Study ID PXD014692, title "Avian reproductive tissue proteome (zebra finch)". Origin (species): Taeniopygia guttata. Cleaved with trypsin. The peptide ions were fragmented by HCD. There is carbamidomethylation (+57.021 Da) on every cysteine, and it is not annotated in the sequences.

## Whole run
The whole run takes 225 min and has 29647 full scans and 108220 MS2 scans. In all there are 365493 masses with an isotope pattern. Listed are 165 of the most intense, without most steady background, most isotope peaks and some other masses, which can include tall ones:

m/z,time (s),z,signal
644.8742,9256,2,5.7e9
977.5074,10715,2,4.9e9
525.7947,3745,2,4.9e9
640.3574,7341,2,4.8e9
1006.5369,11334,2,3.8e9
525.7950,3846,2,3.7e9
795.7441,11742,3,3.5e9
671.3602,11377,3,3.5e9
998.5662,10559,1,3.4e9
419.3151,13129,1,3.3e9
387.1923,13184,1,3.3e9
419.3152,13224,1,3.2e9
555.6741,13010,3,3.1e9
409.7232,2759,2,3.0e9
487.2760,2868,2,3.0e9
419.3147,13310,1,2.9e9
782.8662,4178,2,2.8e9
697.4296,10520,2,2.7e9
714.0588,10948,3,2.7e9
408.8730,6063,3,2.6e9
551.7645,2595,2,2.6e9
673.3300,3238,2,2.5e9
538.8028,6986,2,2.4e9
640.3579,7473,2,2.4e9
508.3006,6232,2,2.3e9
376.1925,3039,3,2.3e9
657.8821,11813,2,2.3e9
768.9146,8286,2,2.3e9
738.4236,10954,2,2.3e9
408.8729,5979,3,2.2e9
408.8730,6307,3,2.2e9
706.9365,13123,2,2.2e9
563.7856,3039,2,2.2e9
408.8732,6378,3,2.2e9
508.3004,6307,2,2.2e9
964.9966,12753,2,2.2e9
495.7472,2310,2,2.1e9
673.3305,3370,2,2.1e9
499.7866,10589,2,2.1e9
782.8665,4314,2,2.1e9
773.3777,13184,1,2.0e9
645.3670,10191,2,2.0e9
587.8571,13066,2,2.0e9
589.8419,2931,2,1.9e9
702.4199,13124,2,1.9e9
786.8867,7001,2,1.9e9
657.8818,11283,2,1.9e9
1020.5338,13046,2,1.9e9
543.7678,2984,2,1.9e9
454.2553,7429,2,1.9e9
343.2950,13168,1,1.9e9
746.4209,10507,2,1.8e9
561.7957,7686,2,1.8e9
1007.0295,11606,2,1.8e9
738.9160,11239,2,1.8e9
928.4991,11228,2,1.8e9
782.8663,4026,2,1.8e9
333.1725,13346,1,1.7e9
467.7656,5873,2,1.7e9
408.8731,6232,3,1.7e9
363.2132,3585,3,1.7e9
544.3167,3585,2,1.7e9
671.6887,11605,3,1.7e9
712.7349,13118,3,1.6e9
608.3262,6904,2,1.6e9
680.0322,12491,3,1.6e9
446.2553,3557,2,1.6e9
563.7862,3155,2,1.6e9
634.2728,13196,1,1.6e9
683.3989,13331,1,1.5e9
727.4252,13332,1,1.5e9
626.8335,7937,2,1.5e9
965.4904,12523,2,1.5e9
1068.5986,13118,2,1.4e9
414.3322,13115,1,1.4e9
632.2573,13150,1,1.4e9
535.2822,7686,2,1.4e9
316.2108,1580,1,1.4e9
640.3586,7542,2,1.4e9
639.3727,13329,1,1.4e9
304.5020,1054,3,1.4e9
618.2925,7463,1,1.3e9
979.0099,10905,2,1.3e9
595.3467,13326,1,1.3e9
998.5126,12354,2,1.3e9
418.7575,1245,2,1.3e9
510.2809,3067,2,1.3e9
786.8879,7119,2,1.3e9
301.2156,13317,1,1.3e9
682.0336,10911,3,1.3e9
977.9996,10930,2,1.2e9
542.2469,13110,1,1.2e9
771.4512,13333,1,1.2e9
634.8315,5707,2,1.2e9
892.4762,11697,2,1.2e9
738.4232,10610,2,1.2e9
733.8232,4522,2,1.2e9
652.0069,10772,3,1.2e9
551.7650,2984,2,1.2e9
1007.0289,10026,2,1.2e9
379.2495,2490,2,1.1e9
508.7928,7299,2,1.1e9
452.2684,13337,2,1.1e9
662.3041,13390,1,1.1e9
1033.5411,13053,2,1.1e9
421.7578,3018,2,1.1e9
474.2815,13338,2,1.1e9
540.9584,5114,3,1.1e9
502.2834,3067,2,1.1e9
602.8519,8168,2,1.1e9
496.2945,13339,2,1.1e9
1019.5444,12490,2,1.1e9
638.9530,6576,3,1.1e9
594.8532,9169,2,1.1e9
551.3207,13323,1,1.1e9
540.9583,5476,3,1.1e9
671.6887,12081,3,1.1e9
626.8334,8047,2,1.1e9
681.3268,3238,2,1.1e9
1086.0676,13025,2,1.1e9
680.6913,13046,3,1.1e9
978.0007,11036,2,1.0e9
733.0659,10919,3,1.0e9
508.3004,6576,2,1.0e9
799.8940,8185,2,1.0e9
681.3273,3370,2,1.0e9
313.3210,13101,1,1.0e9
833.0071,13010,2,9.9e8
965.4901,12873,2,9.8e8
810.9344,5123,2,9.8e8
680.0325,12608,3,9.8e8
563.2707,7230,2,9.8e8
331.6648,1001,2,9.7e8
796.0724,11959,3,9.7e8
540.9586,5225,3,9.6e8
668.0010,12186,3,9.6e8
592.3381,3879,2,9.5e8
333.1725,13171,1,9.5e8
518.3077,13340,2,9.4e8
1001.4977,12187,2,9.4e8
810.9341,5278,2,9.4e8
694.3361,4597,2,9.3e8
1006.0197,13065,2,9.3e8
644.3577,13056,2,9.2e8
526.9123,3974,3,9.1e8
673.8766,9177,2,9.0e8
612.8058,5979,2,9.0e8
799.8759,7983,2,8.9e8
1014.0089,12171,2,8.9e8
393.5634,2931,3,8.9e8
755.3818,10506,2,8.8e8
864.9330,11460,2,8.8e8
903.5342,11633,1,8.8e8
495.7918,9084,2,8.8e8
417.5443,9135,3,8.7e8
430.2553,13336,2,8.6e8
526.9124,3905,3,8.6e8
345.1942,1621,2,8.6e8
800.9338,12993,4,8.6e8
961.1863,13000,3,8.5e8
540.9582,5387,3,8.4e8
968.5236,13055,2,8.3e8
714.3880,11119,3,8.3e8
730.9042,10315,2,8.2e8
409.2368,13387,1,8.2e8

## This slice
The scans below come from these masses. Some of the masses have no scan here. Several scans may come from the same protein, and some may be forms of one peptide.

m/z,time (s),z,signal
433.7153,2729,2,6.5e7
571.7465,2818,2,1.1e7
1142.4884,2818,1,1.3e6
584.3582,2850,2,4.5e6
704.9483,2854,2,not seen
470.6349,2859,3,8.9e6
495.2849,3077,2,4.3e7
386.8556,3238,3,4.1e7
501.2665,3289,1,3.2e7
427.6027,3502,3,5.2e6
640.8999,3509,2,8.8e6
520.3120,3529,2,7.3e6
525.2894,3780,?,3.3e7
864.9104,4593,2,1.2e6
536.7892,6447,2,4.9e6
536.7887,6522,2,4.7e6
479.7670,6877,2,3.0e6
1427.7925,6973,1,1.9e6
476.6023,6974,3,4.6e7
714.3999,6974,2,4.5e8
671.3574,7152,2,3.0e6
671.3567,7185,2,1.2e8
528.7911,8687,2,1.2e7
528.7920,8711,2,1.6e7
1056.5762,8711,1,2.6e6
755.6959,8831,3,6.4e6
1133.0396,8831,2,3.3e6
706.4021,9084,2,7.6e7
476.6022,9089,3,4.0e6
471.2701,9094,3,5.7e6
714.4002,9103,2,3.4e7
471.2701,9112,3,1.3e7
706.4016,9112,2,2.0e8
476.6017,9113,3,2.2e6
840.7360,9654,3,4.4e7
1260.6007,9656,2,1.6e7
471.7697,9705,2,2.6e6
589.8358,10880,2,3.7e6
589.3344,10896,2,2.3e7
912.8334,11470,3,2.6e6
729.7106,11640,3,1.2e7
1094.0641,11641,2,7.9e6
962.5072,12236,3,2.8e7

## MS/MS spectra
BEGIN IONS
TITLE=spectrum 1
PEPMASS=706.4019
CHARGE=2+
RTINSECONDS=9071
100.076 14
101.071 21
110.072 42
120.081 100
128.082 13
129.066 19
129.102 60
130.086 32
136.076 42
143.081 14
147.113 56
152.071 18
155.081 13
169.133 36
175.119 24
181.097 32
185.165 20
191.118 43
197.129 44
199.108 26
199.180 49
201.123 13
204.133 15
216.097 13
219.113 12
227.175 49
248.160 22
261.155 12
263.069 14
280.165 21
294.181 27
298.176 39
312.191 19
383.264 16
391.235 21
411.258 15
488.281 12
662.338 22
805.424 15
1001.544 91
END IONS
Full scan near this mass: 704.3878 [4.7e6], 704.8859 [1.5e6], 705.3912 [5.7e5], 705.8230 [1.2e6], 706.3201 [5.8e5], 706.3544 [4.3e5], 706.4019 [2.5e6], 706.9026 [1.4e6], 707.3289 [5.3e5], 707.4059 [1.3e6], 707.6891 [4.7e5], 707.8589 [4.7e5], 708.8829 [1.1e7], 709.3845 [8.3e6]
Possible sequences:
1. VPTLPVVSMNIGGK - 99%
Ion assignments:
- 129.102: y1-H2O
- 130.086: y1-NH3
- 147.113: y1
- 169.133: a2
- 197.129: b2
- 204.133: y2
- 261.155: y3
- 280.165: b3-H2O
- 294.181: int PTL-H2O
- 298.176: b3
- 312.191: int PTL
- 383.264: a4
- 411.258: b4
- 488.281: y5
- 805.424: y8
- 1001.544: y10

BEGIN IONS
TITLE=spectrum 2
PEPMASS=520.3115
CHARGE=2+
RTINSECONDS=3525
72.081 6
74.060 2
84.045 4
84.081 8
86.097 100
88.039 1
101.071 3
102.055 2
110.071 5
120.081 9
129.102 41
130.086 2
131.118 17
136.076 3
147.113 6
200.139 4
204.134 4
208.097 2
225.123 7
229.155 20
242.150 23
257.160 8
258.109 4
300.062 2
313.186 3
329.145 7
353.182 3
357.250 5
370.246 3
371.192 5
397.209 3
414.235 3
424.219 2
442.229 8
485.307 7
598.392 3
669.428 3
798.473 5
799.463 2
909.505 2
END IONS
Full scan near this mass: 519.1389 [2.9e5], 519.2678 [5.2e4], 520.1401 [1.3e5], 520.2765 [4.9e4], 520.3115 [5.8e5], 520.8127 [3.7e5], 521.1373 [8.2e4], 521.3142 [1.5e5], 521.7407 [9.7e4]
Possible sequences:
1. IQEAIGAKPL - 99%
Ion assignments:
- 84.045: imm(E-H2O)
- 84.081: imm(K-NH3)
- 86.097: imm(L/I)
- 101.071: imm(Q)
- 102.055: imm(E)
- 200.139: int AK
- 225.123: b2-NH3
- 229.155: y2
- 242.150: b2
- 257.160: int GAK
- 258.109: int QE
- 313.186: int AIGA
- 329.145: int QEA
- 353.182: b3-H2O
- 357.250: y3
- 370.246: int IGAK
- 371.192: b3
- 414.235: a4
- 424.219: b4-H2O
- 442.229: b4
- 485.307: y5
- 598.392: y6
- 669.428: y7
- 798.473: y8
- 909.505: y9-NH3

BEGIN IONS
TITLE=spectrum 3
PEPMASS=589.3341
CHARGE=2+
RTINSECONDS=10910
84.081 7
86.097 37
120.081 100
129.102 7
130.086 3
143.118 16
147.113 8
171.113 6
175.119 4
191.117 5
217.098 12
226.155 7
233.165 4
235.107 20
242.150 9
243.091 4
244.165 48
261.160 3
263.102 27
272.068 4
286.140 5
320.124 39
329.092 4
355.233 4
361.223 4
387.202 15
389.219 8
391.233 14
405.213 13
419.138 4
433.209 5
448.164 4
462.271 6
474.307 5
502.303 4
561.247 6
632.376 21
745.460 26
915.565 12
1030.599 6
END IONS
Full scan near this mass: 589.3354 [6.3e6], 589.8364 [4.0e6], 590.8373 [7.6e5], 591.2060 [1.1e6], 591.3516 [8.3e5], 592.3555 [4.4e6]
Possible sequences:
1. FDGILGLAFPK - 99%
Ion assignments:
- 84.081: imm(K-NH3)
- 86.097: imm(L/I)
- 120.081: imm(F)
- 129.102: y1-H2O
- 130.086: y1-NH3
- 143.118: int GI-CO
- 147.113: y1
- 171.113: int GI
- 226.155: y2-H2O
- 235.107: a2
- 242.150: int GLA
- 244.165: y2
- 263.102: b2
- 286.140: int DGI
- 320.124: b3
- 355.233: int LGLA
- 389.219: int GLAF
- 391.233: y3
- 405.213: a4
- 433.209: b4
- 462.271: y4
- 632.376: y6
- 745.460: y7
- 915.565: y9
- 1030.599: y10

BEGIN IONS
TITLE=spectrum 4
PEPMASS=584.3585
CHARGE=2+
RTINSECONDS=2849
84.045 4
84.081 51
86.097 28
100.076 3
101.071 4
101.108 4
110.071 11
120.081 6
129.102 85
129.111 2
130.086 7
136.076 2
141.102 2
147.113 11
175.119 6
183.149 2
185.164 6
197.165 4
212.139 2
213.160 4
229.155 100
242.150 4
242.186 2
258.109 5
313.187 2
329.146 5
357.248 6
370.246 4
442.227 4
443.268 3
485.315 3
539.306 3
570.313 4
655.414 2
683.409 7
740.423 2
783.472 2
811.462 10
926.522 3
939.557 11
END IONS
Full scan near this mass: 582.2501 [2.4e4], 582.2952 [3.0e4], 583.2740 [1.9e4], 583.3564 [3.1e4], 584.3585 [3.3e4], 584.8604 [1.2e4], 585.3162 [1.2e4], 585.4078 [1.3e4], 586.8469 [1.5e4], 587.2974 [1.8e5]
Compared with scan 2, this peptide measures about 128.09 Da heavier. The peaks in common include that scan's y2, y3 and y5. Shifted by that mass: that scan's b2 to 370.246 (b3 here).
Possible sequences:
1. KIQEAIGAKPL - 99%
Ion assignments:
- 84.045: imm(E-H2O)
- 84.081: imm(K-NH3)
- 86.097: imm(L/I)
- 101.071: imm(Q)
- 101.108: a1
- 229.155: y2
- 242.150: int IQ
- 242.186: b2
- 258.109: int QE
- 313.187: int AIGA
- 329.146: int QEA
- 357.248: y3
- 370.246: b3
- 442.227: int IQEA
- 485.315: y5
- 655.414: a6
- 683.409: b6
- 740.423: b7
- 783.472: a8
- 811.462: b8
- 926.522: y9
- 939.557: b9

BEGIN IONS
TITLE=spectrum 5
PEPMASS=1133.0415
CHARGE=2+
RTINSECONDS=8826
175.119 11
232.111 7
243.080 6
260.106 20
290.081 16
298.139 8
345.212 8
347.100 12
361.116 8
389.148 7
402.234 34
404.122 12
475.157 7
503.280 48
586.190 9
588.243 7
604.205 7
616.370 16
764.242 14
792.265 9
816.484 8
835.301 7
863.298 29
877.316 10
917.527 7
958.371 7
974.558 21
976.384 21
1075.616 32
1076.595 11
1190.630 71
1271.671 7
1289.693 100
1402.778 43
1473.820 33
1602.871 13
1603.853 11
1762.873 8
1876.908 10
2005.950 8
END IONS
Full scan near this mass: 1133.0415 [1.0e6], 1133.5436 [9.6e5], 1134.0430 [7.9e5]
Possible sequences:
1. VCEGGCEAIVDTGTSLITGPTK - 99%
Ion assignments:
- 232.111: a2
- 260.106: b2
- 290.081: int CE
- 345.212: y3
- 347.100: int CEG
- 361.116: int CEA
- 389.148: b3
- 402.234: y4
- 404.122: int CEGG
- 503.280: y5
- 616.370: y6
- 792.265: b7
- 816.484: y8
- 835.301: a8
- 863.298: b8
- 917.527: y9
- 958.371: b9-H2O
- 974.558: y10
- 976.384: b9
- 1075.616: y11
- 1190.630: y12
- 1271.671: y13-H2O
- 1289.693: y13
- 1402.778: y14
- 1473.820: y15
- 1602.871: y16
- 1762.873: y17
- 1876.908: y19
- 2005.950: y20

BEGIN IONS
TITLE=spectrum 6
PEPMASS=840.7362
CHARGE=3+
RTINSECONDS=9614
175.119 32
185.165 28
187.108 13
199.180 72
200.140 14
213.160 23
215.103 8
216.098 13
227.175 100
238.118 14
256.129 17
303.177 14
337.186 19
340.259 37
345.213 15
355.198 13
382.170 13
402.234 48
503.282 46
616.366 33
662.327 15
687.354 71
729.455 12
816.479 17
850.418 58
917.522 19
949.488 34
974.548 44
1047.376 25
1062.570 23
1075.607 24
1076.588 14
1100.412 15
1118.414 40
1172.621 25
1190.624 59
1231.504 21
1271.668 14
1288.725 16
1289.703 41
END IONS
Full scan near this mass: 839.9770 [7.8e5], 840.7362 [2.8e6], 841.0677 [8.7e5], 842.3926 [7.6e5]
Compared with scan 5, this peptide measures about 255.12 Da heavier. Shared peaks include scan 5's y5, y6, y8, y9, y10, y11, y12 and y13. Shifted by that mass: scan 5's b7 to 1047.376 (b10 here), b8 to 1118.414 (b11 here), b9 to 1231.504 (b12 here).
Possible sequences:
1. GPTVCEGGCEAIVDTGTSLITGPTK - 99%
Ion assignments:
- 185.165: int IV-CO
- 187.108: int VD-CO
- 199.180: int LI-CO
- 213.160: int IV
- 215.103: int VD
- 227.175: int LI
- 238.118: b3-H2O
- 256.129: b3
- 337.186: b4-H2O
- 345.213: y3
- 355.198: b4
- 402.234: y4
- 503.282: y5
- 616.366: y6
- 729.455: y7
- 816.479: y8
- 917.522: y9
- 974.548: y10
- 1047.376: b10
- 1075.607: y11
- 1100.412: b11-H2O
- 1118.414: b11
- 1172.621: y12-H2O
- 1190.624: y12
- 1231.504: b12
- 1271.668: y13-H2O
- 1289.703: y13

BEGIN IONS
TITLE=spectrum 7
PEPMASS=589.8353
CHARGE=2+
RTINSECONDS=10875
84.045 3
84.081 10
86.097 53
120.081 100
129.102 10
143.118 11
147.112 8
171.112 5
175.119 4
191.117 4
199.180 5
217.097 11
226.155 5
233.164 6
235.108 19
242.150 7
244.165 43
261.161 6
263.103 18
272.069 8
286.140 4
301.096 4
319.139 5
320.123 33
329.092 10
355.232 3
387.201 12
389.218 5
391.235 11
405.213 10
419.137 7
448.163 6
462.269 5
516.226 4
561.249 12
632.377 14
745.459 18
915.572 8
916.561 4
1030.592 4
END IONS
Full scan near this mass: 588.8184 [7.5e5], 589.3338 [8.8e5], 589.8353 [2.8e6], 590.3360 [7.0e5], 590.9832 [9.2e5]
Possible sequences:
1. FDGILGLAFPK as its M+1 isotope - 99%
Ion assignments:
- 84.081: imm(K-NH3)
- 86.097: imm(L/I)
- 120.081: imm(F)
- 129.102: y1-H2O
- 143.118: int GI-CO
- 147.112: y1
- 171.112: int GI
- 226.155: y2-H2O
- 235.108: a2
- 242.150: int GLA
- 244.165: y2
- 263.103: b2
- 286.140: int DGI
- 320.123: b3
- 355.232: int LGLA
- 389.218: int GLAF
- 391.235: y3
- 462.269: y4
- 632.377: y6
- 745.459: y7
- 915.572: y9
- 1030.592: y10

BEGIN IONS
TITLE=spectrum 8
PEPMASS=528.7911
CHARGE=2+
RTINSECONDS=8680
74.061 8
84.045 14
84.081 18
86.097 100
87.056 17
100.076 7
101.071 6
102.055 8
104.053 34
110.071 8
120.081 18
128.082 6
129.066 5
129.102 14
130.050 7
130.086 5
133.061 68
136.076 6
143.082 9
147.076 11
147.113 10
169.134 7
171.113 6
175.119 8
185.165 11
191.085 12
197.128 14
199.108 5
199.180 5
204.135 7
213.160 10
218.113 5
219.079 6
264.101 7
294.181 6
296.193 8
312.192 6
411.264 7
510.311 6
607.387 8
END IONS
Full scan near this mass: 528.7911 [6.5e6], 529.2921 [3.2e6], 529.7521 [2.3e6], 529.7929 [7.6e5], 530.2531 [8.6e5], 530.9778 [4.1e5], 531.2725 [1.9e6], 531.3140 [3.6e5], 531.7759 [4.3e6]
Against scan 1, this peptide measures about 355.22 Da lighter. The peaks in common include scan 1's b2 and b4. Shifted by that mass: scan 1's y5 to 133.061 (y1 here).
Possible sequences:
1. VPTLPVVSMN - 99%
Ion assignments:
- 74.061: imm(T)
- 86.097: imm(L/I)
- 87.056: imm(N)
- 104.053: imm(M)
- 133.061: y1
- 169.134: a2
- 171.113: int PT-CO
- 191.085: int SM-CO
- 197.128: b2
- 199.108: int PT
- 219.079: int SM
- 264.101: y2
- 294.181: int PTL-H2O
- 312.192: int PTL
- 411.264: b4
- 607.387: b6

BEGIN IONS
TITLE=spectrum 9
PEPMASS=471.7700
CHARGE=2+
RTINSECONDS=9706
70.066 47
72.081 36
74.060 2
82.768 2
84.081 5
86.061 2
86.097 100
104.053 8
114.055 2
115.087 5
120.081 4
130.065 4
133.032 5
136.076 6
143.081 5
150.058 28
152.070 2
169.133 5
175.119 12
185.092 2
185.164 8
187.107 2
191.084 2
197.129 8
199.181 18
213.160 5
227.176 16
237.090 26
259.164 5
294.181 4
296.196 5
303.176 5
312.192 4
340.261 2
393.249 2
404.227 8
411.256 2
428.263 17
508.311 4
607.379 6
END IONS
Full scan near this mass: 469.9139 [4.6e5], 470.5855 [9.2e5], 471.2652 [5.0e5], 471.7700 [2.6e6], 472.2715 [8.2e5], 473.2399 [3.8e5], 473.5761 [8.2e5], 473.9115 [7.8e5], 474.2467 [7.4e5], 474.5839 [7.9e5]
Compared with scan 8, this peptide measures about 114.04 Da lighter. Shared peaks include that scan's b2, b4 and b6. Moved by the same mass: that scan's y2 to 150.058 (y1 here).
Possible sequences:
1. VPTLPVVSM - 99%
Ion assignments:
- 70.066: imm(P)
- 72.081: imm(V)
- 74.060: imm(T)
- 86.097: imm(L/I)
- 104.053: imm(M)
- 150.058: y1
- 169.133: a2
- 187.107: int VS
- 197.129: b2
- 237.090: y2
- 294.181: int PTL-H2O
- 296.196: int PVV
- 312.192: int PTL
- 393.249: b4-H2O
- 411.256: b4
- 508.311: b5
- 607.379: b6

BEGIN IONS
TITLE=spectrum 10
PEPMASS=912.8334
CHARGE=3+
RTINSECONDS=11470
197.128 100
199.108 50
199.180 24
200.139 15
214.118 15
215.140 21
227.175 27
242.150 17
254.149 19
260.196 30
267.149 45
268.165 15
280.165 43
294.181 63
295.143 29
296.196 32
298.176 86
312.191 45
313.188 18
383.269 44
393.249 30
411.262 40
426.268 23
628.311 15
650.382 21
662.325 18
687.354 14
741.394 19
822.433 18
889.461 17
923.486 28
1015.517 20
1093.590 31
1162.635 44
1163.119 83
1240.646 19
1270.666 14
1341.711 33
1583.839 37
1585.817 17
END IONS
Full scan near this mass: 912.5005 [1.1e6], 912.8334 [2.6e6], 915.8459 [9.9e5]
Possible sequences:
1. VPTLPVVSMN(+0.98)IGGKTFGLTGDQYVLK as its M+1 isotope - 70%
2. VPTLPVVSMNIGGKTFGLTGDQYVLK as its M+2 isotope - 20%
Deamidation and a 13C precursor both add about 1 Da.
Ion assignments, taking the likeliest candidate:
- 197.128: b2
- 199.108: int PT
- 215.140: int TL
- 260.196: y2
- 280.165: b3-H2O
- 294.181: int PTL-H2O
- 296.196: int PVV
- 298.176: b3
- 312.191: int PTL
- 393.249: b4-H2O
- 411.262: b4
- 650.382: y5
- 822.433: y7
- 923.486: y8
- 1015.517: y19²⁺
- 1093.590: y10
- 1163.119: y22²⁺
- 1240.646: y11
- 1341.711: y12
- 1583.839: y15

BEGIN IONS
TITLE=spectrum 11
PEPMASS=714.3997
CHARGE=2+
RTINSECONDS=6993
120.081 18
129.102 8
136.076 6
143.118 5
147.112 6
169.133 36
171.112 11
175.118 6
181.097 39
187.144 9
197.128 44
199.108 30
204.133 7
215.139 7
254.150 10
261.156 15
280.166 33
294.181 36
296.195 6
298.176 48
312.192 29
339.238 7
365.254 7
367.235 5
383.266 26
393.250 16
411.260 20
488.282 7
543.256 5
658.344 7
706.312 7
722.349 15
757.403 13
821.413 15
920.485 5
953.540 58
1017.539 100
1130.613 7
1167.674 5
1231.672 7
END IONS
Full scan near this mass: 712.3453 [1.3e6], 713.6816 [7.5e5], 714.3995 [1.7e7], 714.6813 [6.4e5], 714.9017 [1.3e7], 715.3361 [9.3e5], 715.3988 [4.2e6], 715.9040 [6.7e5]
Relative to scan 1, the neutral mass is about 16.00 Da heavier. Recurring here: that scan's b2, b3, b4, y1, y2, y3 and y5. Moved by the same mass: that scan's y8 to 821.413, y10 to 1017.539.
Possible sequences:
1. VPTLPVVSM(+15.99)NIGGK - 99%
Ion assignments:
- 129.102: y1-H2O
- 143.118: int IG-CO
- 147.112: y1
- 169.133: a2
- 171.112: int IG
- 181.097: int PT-H2O
- 187.144: int TL-CO
- 197.128: b2
- 199.108: int PT
- 204.133: y2
- 215.139: int TL
- 261.156: y3
- 280.166: b3-H2O
- 294.181: int PTL-H2O
- 296.195: int PVV
- 298.176: b3
- 312.192: int PTL
- 383.266: a4
- 393.250: b4-H2O
- 411.260: b4
- 488.282: y5
- 722.349: y7
- 821.413: y8
- 920.485: y9
- 953.540: y10-CH4SO
- 1017.539: y10
- 1130.613: y11
- 1167.674: y12-CH4SO
- 1231.672: y12

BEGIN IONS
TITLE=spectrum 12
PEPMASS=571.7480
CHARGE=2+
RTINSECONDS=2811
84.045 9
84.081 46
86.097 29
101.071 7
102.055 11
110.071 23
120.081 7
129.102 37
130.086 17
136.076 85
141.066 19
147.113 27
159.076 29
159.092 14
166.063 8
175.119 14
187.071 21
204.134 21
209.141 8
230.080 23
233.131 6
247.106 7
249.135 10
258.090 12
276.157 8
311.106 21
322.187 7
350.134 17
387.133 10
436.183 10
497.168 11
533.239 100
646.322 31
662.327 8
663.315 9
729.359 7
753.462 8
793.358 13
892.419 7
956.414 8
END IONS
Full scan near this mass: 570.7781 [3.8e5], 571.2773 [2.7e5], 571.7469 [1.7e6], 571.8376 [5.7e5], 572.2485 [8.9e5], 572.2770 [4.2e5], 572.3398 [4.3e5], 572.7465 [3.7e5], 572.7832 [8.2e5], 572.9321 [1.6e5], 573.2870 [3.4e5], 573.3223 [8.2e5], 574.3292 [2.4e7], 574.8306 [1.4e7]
Possible sequences:
1. GEYM(+15.99)IPCEK - 99%
Ion assignments:
- 84.045: imm(E-H2O)
- 84.081: imm(K-NH3)
- 86.097: imm(L/I)
- 102.055: imm(E)
- 129.102: y1-H2O
- 130.086: y1-NH3
- 136.076: imm(Y)
- 147.113: y1
- 159.076: a2
- 187.071: b2
- 258.090: int PC
- 276.157: y2
- 311.106: int YM(+15.99)
- 350.134: b3
- 387.133: int PCE
- 436.183: y3
- 497.168: b4
- 533.239: y4
- 646.322: y5
- 729.359: y6-CH4SO
- 793.358: y6
- 892.419: y7-CH4SO
- 956.414: y7

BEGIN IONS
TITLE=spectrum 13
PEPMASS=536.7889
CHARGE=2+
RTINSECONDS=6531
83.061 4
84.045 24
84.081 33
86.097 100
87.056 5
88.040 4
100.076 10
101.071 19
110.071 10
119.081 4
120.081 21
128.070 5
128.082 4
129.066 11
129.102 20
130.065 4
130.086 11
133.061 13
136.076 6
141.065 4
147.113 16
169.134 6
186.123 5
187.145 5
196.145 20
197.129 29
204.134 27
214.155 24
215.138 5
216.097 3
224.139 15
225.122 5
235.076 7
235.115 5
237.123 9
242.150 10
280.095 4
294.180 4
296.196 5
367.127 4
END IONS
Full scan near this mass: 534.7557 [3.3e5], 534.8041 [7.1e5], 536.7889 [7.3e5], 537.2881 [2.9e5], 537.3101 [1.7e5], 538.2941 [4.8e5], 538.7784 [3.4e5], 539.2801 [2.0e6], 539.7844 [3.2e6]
Possible sequences:
1. VPTLPVVSM(+15.99)N - 35%
Ion assignments:
- 86.097: imm(L/I)
- 87.056: imm(N)
- 133.061: y1
- 169.134: a2
- 197.129: b2
- 216.097: y2-CH4SO
- 280.095: y2
- 296.196: int PVV
- 367.127: y3

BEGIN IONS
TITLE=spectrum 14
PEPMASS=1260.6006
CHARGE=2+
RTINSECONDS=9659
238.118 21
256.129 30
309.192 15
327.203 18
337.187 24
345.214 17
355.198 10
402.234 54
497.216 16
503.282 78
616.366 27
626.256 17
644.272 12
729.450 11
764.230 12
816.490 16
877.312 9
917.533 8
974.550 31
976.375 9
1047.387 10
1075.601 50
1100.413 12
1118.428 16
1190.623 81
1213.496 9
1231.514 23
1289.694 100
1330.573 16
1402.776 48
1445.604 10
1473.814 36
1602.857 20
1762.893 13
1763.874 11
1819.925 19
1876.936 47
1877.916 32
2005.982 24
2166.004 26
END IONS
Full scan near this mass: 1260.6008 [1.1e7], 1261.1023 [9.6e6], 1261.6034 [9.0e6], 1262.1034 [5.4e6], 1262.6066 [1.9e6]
The same neutral mass as scan 6, in a different charge state. The peaks in common include that scan's y6, y7, y8, y9, y10, y11, y12 and y13.
Possible sequences:
1. GPTVCEGGCEAIVDTGTSLITGPTK - 99%
Ion assignments:
- 238.118: b3-H2O
- 256.129: b3
- 327.203: y3-H2O
- 337.187: b4-H2O
- 345.214: y3
- 355.198: b4
- 402.234: y4
- 497.216: b5-H2O
- 503.282: y5
- 616.366: y6
- 626.256: b6-H2O
- 644.272: b6
- 729.450: y7
- 816.490: y8
- 917.533: y9
- 974.550: y10
- 1047.387: b10
- 1075.601: y11
- 1100.413: b11-H2O
- 1118.428: b11
- 1190.623: y12
- 1213.496: b12-H2O
- 1231.514: b12
- 1289.694: y13
- 1330.573: b13
- 1402.776: y14
- 1445.604: b14
- 1473.814: y15
- 1602.857: y16
- 1762.893: y17
- 1819.925: y18
- 1876.936: y19
- 2005.982: y20
- 2166.004: y21

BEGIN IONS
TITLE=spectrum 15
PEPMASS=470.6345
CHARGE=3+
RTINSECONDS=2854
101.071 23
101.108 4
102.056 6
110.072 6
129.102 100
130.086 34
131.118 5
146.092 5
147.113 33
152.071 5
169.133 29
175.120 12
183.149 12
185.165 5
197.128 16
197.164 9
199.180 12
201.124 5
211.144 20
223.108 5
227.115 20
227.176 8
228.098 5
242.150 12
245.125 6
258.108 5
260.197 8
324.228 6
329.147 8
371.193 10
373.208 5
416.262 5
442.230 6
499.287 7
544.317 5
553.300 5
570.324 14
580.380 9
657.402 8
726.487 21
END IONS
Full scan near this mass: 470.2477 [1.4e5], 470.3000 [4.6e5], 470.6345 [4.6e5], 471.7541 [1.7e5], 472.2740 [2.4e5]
Possible sequences:
1. KIQEAIGAKPLIK as its M+1 isotope - 90%
Ion assignments:
- 101.071: imm(Q)
- 101.108: a1
- 102.056: imm(E)
- 129.102: y1-H2O
- 130.086: y1-NH3
- 147.113: y1
- 242.150: int AIG
- 260.197: y2
- 324.228: int PLI
- 329.147: int QEA
- 371.193: int IQE
- 442.230: int IQEA
- 499.287: b4
- 553.300: b5-NH3
- 570.324: b5
- 726.487: y7

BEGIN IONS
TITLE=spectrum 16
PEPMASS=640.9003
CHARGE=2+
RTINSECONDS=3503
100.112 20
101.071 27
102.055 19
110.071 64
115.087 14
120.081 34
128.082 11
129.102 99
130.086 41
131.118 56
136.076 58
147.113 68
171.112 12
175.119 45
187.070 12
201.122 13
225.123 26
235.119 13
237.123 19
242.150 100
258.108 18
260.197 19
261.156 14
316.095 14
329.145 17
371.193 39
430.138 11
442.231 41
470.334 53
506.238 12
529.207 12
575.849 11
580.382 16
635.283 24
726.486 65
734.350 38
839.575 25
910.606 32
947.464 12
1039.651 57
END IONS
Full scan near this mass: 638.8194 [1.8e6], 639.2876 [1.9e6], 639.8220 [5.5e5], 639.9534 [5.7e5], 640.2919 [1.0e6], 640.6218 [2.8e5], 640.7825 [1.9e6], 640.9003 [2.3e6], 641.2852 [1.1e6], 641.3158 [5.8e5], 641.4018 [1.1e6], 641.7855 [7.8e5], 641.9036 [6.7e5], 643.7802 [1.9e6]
Against scan 2, this peptide measures about 241.18 Da heavier. Recurring here: that scan's b2, b3 and b4. Shifted by that mass: that scan's y2 to 470.334 (y4 here), y5 to 726.486 (y7 here), y6 to 839.575 (y8 here), y7 to 910.606 (y9 here), y8 to 1039.651 (y10 here).
Possible sequences:
1. IQEAIGAKPLIK - 99%
Ion assignments:
- 101.071: imm(Q)
- 102.055: imm(E)
- 129.102: y1-H2O
- 130.086: y1-NH3
- 147.113: y1
- 171.112: int IG
- 225.123: b2-NH3
- 242.150: b2
- 258.108: int QE
- 260.197: y2
- 329.145: int QEA
- 371.193: b3
- 442.231: b4
- 470.334: y4
- 575.849: y11-NH3²⁺
- 726.486: y7
- 839.575: y8
- 910.606: y9
- 1039.651: y10
Probably co-isolated: EGM(+15.99)NVVEAMER [z=2] - y1 175.119, b2 187.070, y4 506.238, y5 635.283, y6 734.350, y8 947.464

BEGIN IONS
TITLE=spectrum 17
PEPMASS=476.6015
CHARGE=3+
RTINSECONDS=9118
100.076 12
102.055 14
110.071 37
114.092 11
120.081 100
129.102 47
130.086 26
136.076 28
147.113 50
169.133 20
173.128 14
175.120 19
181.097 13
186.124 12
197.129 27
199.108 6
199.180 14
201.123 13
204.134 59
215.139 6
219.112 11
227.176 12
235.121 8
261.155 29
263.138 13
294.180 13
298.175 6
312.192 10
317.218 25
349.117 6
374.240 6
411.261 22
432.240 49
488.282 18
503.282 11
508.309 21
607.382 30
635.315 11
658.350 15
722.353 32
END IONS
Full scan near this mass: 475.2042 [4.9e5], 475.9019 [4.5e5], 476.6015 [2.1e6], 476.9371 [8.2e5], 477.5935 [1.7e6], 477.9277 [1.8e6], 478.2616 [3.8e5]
Same neutral mass as scan 11, at another charge, but 35 min later. The peaks in common include scan 11's b2, b3, b4, y1, y2, y3, y5 and y7.
Possible sequences:
1. VPTLPVVSM(+15.99)NIGGK - 99%
Ion assignments:
- 129.102: y1-H2O
- 130.086: y1-NH3
- 147.113: y1
- 169.133: a2
- 181.097: int PT-H2O
- 186.124: y2-H2O
- 197.129: b2
- 199.108: int PT
- 204.134: y2
- 215.139: int TL
- 261.155: y3
- 294.180: int PTL-H2O
- 298.175: b3
- 312.192: int PTL
- 349.117: int SM(+15.99)N
- 374.240: y4
- 411.261: b4
- 488.282: y5
- 508.309: b5
- 607.382: b6
- 635.315: y6
- 658.350: y7-CH4SO
- 722.353: y7

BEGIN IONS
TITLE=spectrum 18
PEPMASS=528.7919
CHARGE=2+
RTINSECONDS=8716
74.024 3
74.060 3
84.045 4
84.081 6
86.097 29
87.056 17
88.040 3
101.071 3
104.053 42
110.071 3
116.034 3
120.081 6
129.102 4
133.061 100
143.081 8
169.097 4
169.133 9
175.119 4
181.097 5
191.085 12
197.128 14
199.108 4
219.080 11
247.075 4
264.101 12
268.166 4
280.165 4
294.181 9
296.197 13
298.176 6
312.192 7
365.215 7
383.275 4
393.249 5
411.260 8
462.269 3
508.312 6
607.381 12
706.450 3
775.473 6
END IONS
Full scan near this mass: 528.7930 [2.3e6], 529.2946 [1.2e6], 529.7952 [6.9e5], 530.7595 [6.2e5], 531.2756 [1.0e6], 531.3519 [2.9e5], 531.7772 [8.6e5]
The same precursor as scan 8. The peaks in common include that scan's b2, b4, b6, y1 and y2.
Possible sequences:
1. VPTLPVVSMN - 99%
Ion assignments:
- 74.060: imm(T)
- 86.097: imm(L/I)
- 87.056: imm(N)
- 104.053: imm(M)
- 116.034: y1-NH3
- 133.061: y1
- 169.133: a2
- 181.097: int PT-H2O
- 191.085: int SM-CO
- 197.128: b2
- 199.108: int PT
- 219.080: int SM
- 247.075: y2-NH3
- 264.101: y2
- 280.165: b3-H2O
- 294.181: int PTL-H2O
- 296.197: int PVV
- 298.176: b3
- 312.192: int PTL
- 393.249: b4-H2O
- 411.260: b4
- 508.312: b5
- 607.381: b6
- 706.450: b7
- 775.473: b8-H2O

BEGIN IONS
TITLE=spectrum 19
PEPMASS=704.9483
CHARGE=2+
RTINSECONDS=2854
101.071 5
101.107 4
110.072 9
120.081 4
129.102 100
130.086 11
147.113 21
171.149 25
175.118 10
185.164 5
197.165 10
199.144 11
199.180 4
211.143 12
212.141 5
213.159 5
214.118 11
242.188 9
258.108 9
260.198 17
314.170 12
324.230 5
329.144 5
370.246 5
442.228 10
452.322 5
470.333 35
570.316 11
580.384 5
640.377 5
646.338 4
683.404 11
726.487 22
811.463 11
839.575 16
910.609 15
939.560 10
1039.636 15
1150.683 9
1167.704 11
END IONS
Relative to scan 16, this peptide measures about 128.10 Da heavier. Recurring here: scan 16's y1, y2, y4, y7, y8, y9 and y10. Moved by the same mass: scan 16's b2 to 370.246 (b3 here), b4 to 570.316 (b5 here).
Possible sequences:
1. KIQEAIGAKPLIK - 99%
Ion assignments:
- 101.071: imm(Q)
- 101.107: a1
- 129.102: y1-H2O
- 130.086: y1-NH3
- 147.113: y1
- 211.143: int PL
- 242.188: b2
- 258.108: int QE
- 260.198: y2
- 314.170: int EAI
- 324.230: int PLI
- 329.144: int QEA
- 370.246: b3
- 442.228: int IQEA
- 452.322: y4-H2O
- 470.333: y4
- 570.316: b5
- 683.404: b6
- 726.487: y7
- 811.463: b8
- 839.575: y8
- 910.609: y9
- 939.560: b9
- 1039.636: y10
- 1150.683: y11-NH3
- 1167.704: y11

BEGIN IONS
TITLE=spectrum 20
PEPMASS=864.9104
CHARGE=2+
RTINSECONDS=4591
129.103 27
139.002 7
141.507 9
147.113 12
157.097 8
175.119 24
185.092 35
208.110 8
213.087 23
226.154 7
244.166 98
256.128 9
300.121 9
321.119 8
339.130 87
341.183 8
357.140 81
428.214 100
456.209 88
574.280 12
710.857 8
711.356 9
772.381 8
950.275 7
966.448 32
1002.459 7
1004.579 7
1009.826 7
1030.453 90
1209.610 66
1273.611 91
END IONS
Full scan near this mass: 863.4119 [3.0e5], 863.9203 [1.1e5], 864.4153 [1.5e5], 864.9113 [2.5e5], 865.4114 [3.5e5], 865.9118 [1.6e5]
Possible sequences:
1. DPSGVPGGEM(+15.99)VLGGTDPK - 90%
Ion assignments:
- 129.103: y1-H2O
- 147.113: y1
- 157.097: int GV
- 185.092: a2
- 213.087: b2
- 226.154: y2-H2O
- 244.166: y2
- 300.121: b3
- 339.130: b4-H2O
- 341.183: y3-H2O
- 357.140: b4
- 428.214: a5
- 456.209: b5
- 574.280: y6
- 1209.610: y13-CH4SO
- 1273.611: y13

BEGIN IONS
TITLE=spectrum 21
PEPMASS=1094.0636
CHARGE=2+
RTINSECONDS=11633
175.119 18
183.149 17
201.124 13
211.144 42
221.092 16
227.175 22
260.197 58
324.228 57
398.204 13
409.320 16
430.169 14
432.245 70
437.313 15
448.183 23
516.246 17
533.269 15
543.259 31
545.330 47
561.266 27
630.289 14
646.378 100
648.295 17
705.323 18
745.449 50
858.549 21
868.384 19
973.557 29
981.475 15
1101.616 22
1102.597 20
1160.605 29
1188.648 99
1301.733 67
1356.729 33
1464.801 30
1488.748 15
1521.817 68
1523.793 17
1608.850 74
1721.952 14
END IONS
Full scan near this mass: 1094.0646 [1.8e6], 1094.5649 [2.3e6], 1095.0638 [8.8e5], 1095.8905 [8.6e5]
Possible sequences:
1. YGTGSLSGYLSQDIVTLGDLK - 99%
Ion assignments:
- 201.124: int SL
- 221.092: b2
- 260.197: y2
- 432.245: y4
- 448.183: b5-H2O
- 545.330: y5
- 561.266: b6-H2O
- 646.378: y6
- 648.295: b7-H2O
- 705.323: b8-H2O
- 745.449: y7
- 868.384: b9-H2O
- 973.557: y9
- 981.475: b10-H2O
- 1101.616: y10
- 1188.648: y11
- 1301.733: y12
- 1464.801: y13
- 1521.817: y14
- 1608.850: y15

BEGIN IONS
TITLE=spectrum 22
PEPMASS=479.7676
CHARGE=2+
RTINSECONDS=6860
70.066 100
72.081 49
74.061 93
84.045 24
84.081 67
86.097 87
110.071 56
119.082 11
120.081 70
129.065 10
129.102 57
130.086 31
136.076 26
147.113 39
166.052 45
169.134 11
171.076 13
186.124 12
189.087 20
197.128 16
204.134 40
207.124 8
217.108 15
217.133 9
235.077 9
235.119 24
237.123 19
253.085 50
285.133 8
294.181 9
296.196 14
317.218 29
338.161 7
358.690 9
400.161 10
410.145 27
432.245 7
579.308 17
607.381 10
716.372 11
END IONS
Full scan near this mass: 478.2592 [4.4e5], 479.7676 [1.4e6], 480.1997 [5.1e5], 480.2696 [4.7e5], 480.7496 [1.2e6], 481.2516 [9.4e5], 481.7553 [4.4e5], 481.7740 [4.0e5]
Against scan 9, this peptide measures about 16.00 Da heavier. Recurring here: that scan's b2 and b6. Moved by the same mass: scan 9's y1 to 166.052, y2 to 253.085.
Possible sequences:
1. VPTLPVVSM(+15.99) - 65%
Ion assignments:
- 70.066: imm(P)
- 72.081: imm(V)
- 74.061: imm(T)
- 86.097: imm(L/I)
- 166.052: y1
- 169.134: a2
- 189.087: y2-CH4SO
- 197.128: b2
- 235.077: y2-H2O
- 253.085: y2
- 296.196: int PVV
- 607.381: b6

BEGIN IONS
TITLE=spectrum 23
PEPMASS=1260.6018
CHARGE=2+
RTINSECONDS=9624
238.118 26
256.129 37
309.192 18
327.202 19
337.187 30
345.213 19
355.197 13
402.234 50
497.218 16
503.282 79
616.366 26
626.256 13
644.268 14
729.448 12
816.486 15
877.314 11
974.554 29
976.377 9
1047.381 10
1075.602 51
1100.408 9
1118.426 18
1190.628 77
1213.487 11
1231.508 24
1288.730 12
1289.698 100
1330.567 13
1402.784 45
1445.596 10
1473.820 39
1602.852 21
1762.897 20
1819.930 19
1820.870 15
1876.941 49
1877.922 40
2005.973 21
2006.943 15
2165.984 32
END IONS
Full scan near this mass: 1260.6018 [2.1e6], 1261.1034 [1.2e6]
Same neutral mass as scan 6, at another charge and at about the same time. Shared peaks include scan 6's y5, y6, y7, y8, y10, y11, y12 and y13.
Possible sequences:
1. GPTVCEGGCEAIVDTGTSLITGPTK - 99%
Ion assignments:
- 238.118: b3-H2O
- 256.129: b3
- 327.202: y3-H2O
- 337.187: b4-H2O
- 345.213: y3
- 355.197: b4
- 402.234: y4
- 497.218: b5-H2O
- 503.282: y5
- 616.366: y6
- 626.256: b6-H2O
- 644.268: b6
- 729.448: y7
- 816.486: y8
- 974.554: y10
- 1047.381: b10
- 1075.602: y11
- 1100.408: b11-H2O
- 1118.426: b11
- 1190.628: y12
- 1213.487: b12-H2O
- 1231.508: b12
- 1289.698: y13
- 1330.567: b13
- 1402.784: y14
- 1445.596: b14
- 1473.820: y15
- 1602.852: y16
- 1762.897: y17
- 1819.930: y18
- 1876.941: y19
- 2005.973: y20
- 2165.984: y21

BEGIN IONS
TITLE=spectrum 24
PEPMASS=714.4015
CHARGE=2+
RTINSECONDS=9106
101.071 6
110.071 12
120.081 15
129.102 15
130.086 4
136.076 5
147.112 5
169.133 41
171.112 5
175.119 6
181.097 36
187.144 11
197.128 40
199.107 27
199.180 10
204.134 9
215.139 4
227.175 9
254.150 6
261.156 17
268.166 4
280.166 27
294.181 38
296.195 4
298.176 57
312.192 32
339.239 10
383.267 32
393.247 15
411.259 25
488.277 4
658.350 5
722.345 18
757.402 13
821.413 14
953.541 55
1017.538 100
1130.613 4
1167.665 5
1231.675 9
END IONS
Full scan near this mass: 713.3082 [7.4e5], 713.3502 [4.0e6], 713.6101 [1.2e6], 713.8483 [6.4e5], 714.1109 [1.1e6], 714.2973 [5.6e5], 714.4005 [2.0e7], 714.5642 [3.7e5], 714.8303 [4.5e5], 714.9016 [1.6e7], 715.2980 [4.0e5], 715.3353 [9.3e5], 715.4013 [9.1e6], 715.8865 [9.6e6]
The same precursor as scan 11, but 35 min later. The peaks in common include scan 11's y2, y3, y5, y7, y8, y10, y11 and y12.
Possible sequences:
1. VPTLPVVSM(+15.99)NIGGK - 99%
Ion assignments:
- 129.102: y1-H2O
- 130.086: y1-NH3
- 147.112: y1
- 169.133: a2
- 171.112: int IG
- 181.097: int PT-H2O
- 187.144: int TL-CO
- 197.128: b2
- 199.107: int PT
- 204.134: y2
- 215.139: int TL
- 261.156: y3
- 280.166: b3-H2O
- 294.181: int PTL-H2O
- 296.195: int PVV
- 298.176: b3
- 312.192: int PTL
- 383.267: a4
- 393.247: b4-H2O
- 411.259: b4
- 488.277: y5
- 658.350: y7-CH4SO
- 722.345: y7
- 821.413: y8
- 953.541: y10-CH4SO
- 1017.538: y10
- 1130.613: y11
- 1167.665: y12-CH4SO
- 1231.675: y12

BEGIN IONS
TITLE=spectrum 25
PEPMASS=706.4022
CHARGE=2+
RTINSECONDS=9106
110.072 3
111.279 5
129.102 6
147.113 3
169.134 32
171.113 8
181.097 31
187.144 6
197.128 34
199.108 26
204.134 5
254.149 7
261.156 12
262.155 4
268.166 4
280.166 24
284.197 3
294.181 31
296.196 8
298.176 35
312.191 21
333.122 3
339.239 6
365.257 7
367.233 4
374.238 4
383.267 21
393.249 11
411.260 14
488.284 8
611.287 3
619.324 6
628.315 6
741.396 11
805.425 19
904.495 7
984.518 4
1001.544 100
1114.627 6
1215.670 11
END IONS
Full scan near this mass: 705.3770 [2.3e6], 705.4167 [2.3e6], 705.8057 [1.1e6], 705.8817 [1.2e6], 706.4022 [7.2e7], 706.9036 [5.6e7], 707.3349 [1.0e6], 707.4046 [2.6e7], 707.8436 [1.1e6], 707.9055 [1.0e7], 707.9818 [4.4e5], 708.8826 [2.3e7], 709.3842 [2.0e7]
Same precursor as scan 1. Recurring here: scan 1's b3, b4, y1, y2, y3, y5, y8 and y10.
Possible sequences:
1. VPTLPVVSMNIGGK - 99%
Ion assignments:
- 129.102: y1-H2O
- 147.113: y1
- 169.134: a2
- 171.113: int IG
- 181.097: int PT-H2O
- 197.128: b2
- 199.108: int PT
- 204.134: y2
- 261.156: y3
- 280.166: b3-H2O
- 294.181: int PTL-H2O
- 296.196: int PVV
- 298.176: b3
- 312.191: int PTL
- 333.122: int SMN
- 374.238: y4
- 383.267: a4
- 393.249: b4-H2O
- 411.260: b4
- 488.284: y5
- 619.324: y6
- 628.315: int PVVSMN
- 805.425: y8
- 904.495: y9
- 984.518: y10-NH3
- 1001.544: y10
- 1114.627: y11
- 1215.670: y12

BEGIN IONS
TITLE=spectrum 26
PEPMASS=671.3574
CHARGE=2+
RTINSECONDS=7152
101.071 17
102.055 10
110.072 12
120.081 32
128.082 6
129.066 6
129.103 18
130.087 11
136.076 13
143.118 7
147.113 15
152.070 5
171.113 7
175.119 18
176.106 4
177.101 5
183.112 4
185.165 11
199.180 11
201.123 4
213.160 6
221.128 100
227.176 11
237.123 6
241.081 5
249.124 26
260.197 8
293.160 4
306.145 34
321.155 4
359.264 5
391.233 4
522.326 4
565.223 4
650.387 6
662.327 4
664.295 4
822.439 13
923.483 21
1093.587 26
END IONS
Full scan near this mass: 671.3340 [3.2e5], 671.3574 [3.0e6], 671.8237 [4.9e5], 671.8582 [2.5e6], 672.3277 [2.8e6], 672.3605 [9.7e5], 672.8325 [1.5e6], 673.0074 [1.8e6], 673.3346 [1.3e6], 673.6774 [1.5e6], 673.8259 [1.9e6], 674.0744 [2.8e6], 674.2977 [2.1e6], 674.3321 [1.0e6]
Possible sequences:
1. TFGLTGDQYVLK - 99%
Ion assignments:
- 101.071: imm(Q)
- 120.081: imm(F)
- 129.103: y1-H2O
- 130.087: y1-NH3
- 136.076: imm(Y)
- 143.118: int GL-CO
- 147.113: y1
- 171.113: int GL
- 185.165: int VL-CO
- 213.160: int VL
- 221.128: a2
- 249.124: b2
- 260.197: y2
- 306.145: b3
- 359.264: y3
- 522.326: y4
- 650.387: y5
- 822.439: y7
- 923.483: y8
- 1093.587: y10

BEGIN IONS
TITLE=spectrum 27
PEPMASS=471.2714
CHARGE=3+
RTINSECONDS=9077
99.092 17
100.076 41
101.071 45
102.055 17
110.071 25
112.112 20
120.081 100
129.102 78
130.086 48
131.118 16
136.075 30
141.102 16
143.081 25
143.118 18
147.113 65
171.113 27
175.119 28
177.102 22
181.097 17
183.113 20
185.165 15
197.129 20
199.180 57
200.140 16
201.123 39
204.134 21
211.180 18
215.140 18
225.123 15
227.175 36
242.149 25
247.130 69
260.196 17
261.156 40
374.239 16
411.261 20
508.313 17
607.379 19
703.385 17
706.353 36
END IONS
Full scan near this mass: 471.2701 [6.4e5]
The same neutral mass as scan 25, at another charge and at about the same time. The peaks in common include that scan's b2, b4, y1, y2, y3 and y4.
Possible sequences:
1. VPTLPVVSMNIGGK - 99%
Ion assignments:
- 129.102: y1-H2O
- 130.086: y1-NH3
- 147.113: y1
- 197.129: b2
- 204.134: y2
- 261.156: y3
- 374.239: y4
- 411.261: b4
- 508.313: b5
- 607.379: b6
- 706.353: y7

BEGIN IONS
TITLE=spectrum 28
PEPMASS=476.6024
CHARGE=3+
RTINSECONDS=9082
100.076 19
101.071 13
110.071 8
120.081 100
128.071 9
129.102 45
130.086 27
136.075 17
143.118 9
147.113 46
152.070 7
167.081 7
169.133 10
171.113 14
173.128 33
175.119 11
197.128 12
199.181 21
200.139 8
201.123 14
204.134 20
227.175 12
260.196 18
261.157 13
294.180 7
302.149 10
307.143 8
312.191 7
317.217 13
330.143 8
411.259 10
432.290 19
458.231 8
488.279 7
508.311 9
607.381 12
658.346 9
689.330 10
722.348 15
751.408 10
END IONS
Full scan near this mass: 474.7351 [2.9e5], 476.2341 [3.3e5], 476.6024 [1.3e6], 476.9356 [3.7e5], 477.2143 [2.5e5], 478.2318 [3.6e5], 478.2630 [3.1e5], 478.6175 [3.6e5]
The same neutral mass as scan 11, in a different charge state, but 35 min later. Recurring here: scan 11's b2, b4, y1, y2, y3, y5 and y7.
Possible sequences:
1. VPTLPVVSM(+15.99)NIGGK - 99%
Ion assignments:
- 129.102: y1-H2O
- 130.086: y1-NH3
- 147.113: y1
- 169.133: a2
- 197.128: b2
- 204.134: y2
- 261.157: y3
- 294.180: int PTL-H2O
- 312.191: int PTL
- 411.259: b4
- 488.279: y5
- 508.311: b5
- 607.381: b6
- 658.346: y7-CH4SO
- 722.348: y7

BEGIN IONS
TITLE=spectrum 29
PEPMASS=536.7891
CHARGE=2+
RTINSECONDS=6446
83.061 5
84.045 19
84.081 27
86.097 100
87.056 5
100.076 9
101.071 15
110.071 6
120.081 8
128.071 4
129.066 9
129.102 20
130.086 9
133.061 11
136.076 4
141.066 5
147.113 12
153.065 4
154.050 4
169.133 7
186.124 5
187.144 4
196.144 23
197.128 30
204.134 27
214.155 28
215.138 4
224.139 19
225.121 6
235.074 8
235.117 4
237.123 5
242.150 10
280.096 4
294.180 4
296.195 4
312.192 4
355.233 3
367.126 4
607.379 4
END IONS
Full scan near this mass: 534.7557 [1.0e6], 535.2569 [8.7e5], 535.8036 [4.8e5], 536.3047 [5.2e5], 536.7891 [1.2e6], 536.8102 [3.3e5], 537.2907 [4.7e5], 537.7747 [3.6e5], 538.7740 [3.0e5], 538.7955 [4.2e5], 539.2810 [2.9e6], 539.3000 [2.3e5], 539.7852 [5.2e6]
Against scan 18, the neutral mass is about 15.99 Da heavier. The peaks in common include that scan's b2, b6 and y1. Moved by the same mass: that scan's y2 to 280.096.
Possible sequences:
1. VPTLPVVSM(+15.99)N - 70%
Ion assignments:
- 86.097: imm(L/I)
- 87.056: imm(N)
- 133.061: y1
- 169.133: a2
- 197.128: b2
- 280.096: y2
- 294.180: int PTL-H2O
- 296.195: int PVV
- 312.192: int PTL
- 367.126: y3
- 607.379: b6

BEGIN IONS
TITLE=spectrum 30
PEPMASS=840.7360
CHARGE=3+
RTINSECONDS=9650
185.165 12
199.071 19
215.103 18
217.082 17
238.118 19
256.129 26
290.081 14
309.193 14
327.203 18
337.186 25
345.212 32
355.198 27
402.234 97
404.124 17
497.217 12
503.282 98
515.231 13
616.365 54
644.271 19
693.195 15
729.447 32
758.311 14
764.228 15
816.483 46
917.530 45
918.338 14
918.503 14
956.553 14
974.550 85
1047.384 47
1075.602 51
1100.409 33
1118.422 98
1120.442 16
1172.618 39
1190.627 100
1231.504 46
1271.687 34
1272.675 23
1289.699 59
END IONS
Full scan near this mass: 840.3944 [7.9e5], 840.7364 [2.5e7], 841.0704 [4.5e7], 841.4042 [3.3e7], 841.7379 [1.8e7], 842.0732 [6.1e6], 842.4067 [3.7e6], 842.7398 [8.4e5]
Same neutral mass as scan 14, at another charge and at about the same time. The peaks in common include scan 14's y6, y7, y8, y9, y10, y11, y12 and y13.
Possible sequences:
1. GPTVCEGGCEAIVDTGTSLITGPTK - 99%
Ion assignments:
- 199.071: int DT-H2O
- 215.103: int VD
- 217.082: int DT
- 238.118: b3-H2O
- 256.129: b3
- 290.081: int CE
- 327.203: y3-H2O
- 337.186: b4-H2O
- 345.212: y3
- 355.198: b4
- 402.234: y4
- 404.124: int CEGG
- 497.217: b5-H2O
- 503.282: y5
- 515.231: b5
- 616.365: y6
- 644.271: b6
- 729.447: y7
- 758.311: b8
- 816.483: y8
- 917.530: y9
- 918.338: b9
- 974.550: y10
- 1047.384: b10
- 1075.602: y11
- 1100.409: b11-H2O
- 1118.422: b11
- 1172.618: y12-H2O
- 1190.627: y12
- 1231.504: b12
- 1271.687: y13-H2O
- 1272.675: y13-NH3
- 1289.699: y13

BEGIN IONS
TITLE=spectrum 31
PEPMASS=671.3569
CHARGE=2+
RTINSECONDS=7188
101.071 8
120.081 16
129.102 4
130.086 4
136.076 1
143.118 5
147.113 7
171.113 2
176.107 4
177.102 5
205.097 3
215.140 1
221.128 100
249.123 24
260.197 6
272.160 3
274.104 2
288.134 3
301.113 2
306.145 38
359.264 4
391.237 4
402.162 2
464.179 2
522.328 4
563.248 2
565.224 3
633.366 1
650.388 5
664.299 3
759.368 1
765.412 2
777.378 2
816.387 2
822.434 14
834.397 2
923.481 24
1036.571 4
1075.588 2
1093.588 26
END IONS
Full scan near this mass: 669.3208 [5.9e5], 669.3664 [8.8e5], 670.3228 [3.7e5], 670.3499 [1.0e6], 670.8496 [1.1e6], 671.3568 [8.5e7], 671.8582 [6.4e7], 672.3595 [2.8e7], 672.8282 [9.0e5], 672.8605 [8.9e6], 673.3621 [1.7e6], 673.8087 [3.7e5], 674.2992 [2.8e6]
The same precursor as scan 26. Shared peaks include scan 26's y1, y2, y3, y4, y5, y7, y8 and y10.
Possible sequences:
1. TFGLTGDQYVLK - 99%
Ion assignments:
- 101.071: imm(Q)
- 120.081: imm(F)
- 129.102: y1-H2O
- 130.086: y1-NH3
- 136.076: imm(Y)
- 143.118: int GL-CO
- 147.113: y1
- 171.113: int GL
- 177.102: int FG-CO
- 205.097: int FG
- 215.140: int LT
- 221.128: a2
- 249.123: b2
- 260.197: y2
- 272.160: int GLT
- 274.104: int TGD
- 288.134: b3-H2O
- 301.113: int GDQ
- 306.145: b3
- 359.264: y3
- 402.162: int TGDQ
- 464.179: int GDQY
- 522.328: y4
- 633.366: y5-NH3
- 650.388: y5
- 765.412: y6
- 822.434: y7
- 923.481: y8
- 1036.571: y9
- 1093.588: y10

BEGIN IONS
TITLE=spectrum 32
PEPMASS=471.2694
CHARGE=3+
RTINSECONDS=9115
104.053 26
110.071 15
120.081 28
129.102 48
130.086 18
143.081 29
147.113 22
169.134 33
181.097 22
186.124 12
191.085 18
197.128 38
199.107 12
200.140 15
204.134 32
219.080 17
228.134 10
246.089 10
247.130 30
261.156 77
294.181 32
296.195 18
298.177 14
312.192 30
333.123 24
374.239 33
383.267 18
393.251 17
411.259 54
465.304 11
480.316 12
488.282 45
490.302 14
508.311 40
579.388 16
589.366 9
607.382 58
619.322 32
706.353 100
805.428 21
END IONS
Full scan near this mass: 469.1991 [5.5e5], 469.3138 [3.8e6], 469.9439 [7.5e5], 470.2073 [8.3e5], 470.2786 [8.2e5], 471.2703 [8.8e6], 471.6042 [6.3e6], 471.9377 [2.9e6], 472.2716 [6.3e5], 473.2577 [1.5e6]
The same neutral mass as scan 1, in a different charge state. Shared peaks include that scan's b2, b3, b4, y1, y2, y3, y5 and y8.
Possible sequences:
1. VPTLPVVSMNIGGK - 98%
Ion assignments:
- 104.053: imm(M)
- 129.102: y1-H2O
- 130.086: y1-NH3
- 147.113: y1
- 169.134: a2
- 181.097: int PT-H2O
- 186.124: y2-H2O
- 191.085: int SM-CO
- 197.128: b2
- 199.107: int PT
- 200.140: int NI-CO
- 204.134: y2
- 219.080: int SM
- 228.134: int NI
- 246.089: int MN
- 261.156: y3
- 294.181: int PTL-H2O
- 296.195: int PVV
- 298.177: b3
- 312.192: int PTL
- 333.123: int SMN
- 374.239: y4
- 383.267: a4
- 393.251: b4-H2O
- 411.259: b4
- 480.316: a5
- 488.282: y5
- 490.302: b5-H2O
- 508.311: b5
- 579.388: a6
- 589.366: b6-H2O
- 607.382: b6
- 619.322: y6
- 706.353: y7
- 805.428: y8

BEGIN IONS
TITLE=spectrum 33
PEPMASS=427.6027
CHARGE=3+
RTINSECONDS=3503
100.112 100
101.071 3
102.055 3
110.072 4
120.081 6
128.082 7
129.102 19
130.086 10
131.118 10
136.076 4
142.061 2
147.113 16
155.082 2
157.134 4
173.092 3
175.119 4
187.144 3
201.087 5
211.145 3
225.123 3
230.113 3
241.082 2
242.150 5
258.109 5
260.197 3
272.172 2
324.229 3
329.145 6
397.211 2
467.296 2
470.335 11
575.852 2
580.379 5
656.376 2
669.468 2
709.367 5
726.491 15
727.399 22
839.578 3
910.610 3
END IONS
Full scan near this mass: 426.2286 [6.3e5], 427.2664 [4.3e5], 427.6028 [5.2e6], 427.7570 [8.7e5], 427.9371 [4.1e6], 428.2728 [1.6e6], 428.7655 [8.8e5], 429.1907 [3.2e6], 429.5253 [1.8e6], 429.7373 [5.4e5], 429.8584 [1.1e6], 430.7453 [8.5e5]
Same neutral mass as scan 16, in a different charge state and at about the same time. Shared peaks include that scan's b2, y1, y2, y4, y7, y8 and y9.
Possible sequences:
1. IQEAIGAKPLIK - 99%
Ion assignments:
- 101.071: imm(Q)
- 102.055: imm(E)
- 129.102: y1-H2O
- 130.086: y1-NH3
- 147.113: y1
- 187.144: y3²⁺
- 225.123: b2-NH3
- 242.150: b2
- 260.197: y2
- 324.229: int PLI
- 329.145: int QEA
- 470.335: y4
- 575.852: y11-NH3²⁺
- 669.468: y6
- 726.491: y7
- 839.578: y8
- 910.610: y9

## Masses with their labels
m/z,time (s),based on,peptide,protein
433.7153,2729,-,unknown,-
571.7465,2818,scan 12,GEYM(+15.99)IPCEK,CTSD
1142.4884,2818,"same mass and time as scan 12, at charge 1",GEYM(+15.99)IPCEK,CTSD
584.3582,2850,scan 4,KIQEAIGAKPL,CTSD
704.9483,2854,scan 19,KIQEAIGAKPLIK,CTSD
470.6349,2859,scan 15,KIQEAIGAKPLIK as its M+1 isotope,CTSD
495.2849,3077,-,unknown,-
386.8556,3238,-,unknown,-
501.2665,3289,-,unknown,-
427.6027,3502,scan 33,IQEAIGAKPLIK,CTSD
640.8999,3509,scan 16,IQEAIGAKPLIK,CTSD
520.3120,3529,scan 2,IQEAIGAKPL,CTSD
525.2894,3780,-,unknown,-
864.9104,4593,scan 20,DPSGVPGGEM(+15.99)VLGGTDPK,CTSD
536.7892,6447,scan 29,VPTLPVVSM(+15.99)N (uncertain),"CTSD, if the peptide is right"
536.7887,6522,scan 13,VPTLPVVSM(+15.99)N (only a guess),"CTSD, if the peptide is right"
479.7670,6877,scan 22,VPTLPVVSM(+15.99) (uncertain),"CTSD, if the peptide is right"
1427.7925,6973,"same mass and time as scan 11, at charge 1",VPTLPVVSM(+15.99)NIGGK,CTSD
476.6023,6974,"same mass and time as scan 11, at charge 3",VPTLPVVSM(+15.99)NIGGK,CTSD
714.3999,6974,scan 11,VPTLPVVSM(+15.99)NIGGK,CTSD
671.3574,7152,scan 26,TFGLTGDQYVLK,CTSD
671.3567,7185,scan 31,TFGLTGDQYVLK,CTSD
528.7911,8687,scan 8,VPTLPVVSMN,CTSD
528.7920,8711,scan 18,VPTLPVVSMN,CTSD
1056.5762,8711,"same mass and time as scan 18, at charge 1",VPTLPVVSMN,CTSD
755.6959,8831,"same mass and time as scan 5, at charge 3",VCEGGCEAIVDTGTSLITGPTK,CTSD
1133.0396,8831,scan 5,VCEGGCEAIVDTGTSLITGPTK,CTSD
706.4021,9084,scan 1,VPTLPVVSMNIGGK,CTSD
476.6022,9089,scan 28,VPTLPVVSM(+15.99)NIGGK,CTSD
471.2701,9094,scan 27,VPTLPVVSMNIGGK,CTSD
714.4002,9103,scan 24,VPTLPVVSM(+15.99)NIGGK,CTSD
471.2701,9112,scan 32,VPTLPVVSMNIGGK,CTSD
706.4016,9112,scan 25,VPTLPVVSMNIGGK,CTSD
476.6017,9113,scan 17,VPTLPVVSM(+15.99)NIGGK,CTSD
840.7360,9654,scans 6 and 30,GPTVCEGGCEAIVDTGTSLITGPTK,CTSD
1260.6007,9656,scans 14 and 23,GPTVCEGGCEAIVDTGTSLITGPTK,CTSD
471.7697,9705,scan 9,VPTLPVVSM,CTSD
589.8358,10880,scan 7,FDGILGLAFPK as its M+1 isotope,CTSD
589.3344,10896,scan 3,FDGILGLAFPK,CTSD
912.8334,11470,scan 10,VPTLPVVSMN(+0.98)IGGKTFGLTGDQYVLK as its M+1 isotope (uncertain),CTSD
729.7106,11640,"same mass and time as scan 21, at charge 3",YGTGSLSGYLSQDIVTLGDLK,CTSD
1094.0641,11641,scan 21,YGTGSLSGYLSQDIVTLGDLK,CTSD
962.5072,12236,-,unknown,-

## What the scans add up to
- Scans 1, 2, 3, 4, 5, 6, 7, 8, 9, 10, 11, 12, 14, 15, 16, 17, 18, 19, 20, 21, 23, 24, 25, 26, 27, 28, 30, 31, 32 and 33: 15 peptides of Cathepsin D (CTSD, A0A674HIU5). These scans cover residues 139-159, 181-191, 222-239, 268-292 and 296-343 of its 396 residues. Scans 13, 22 and 29 may belong here too.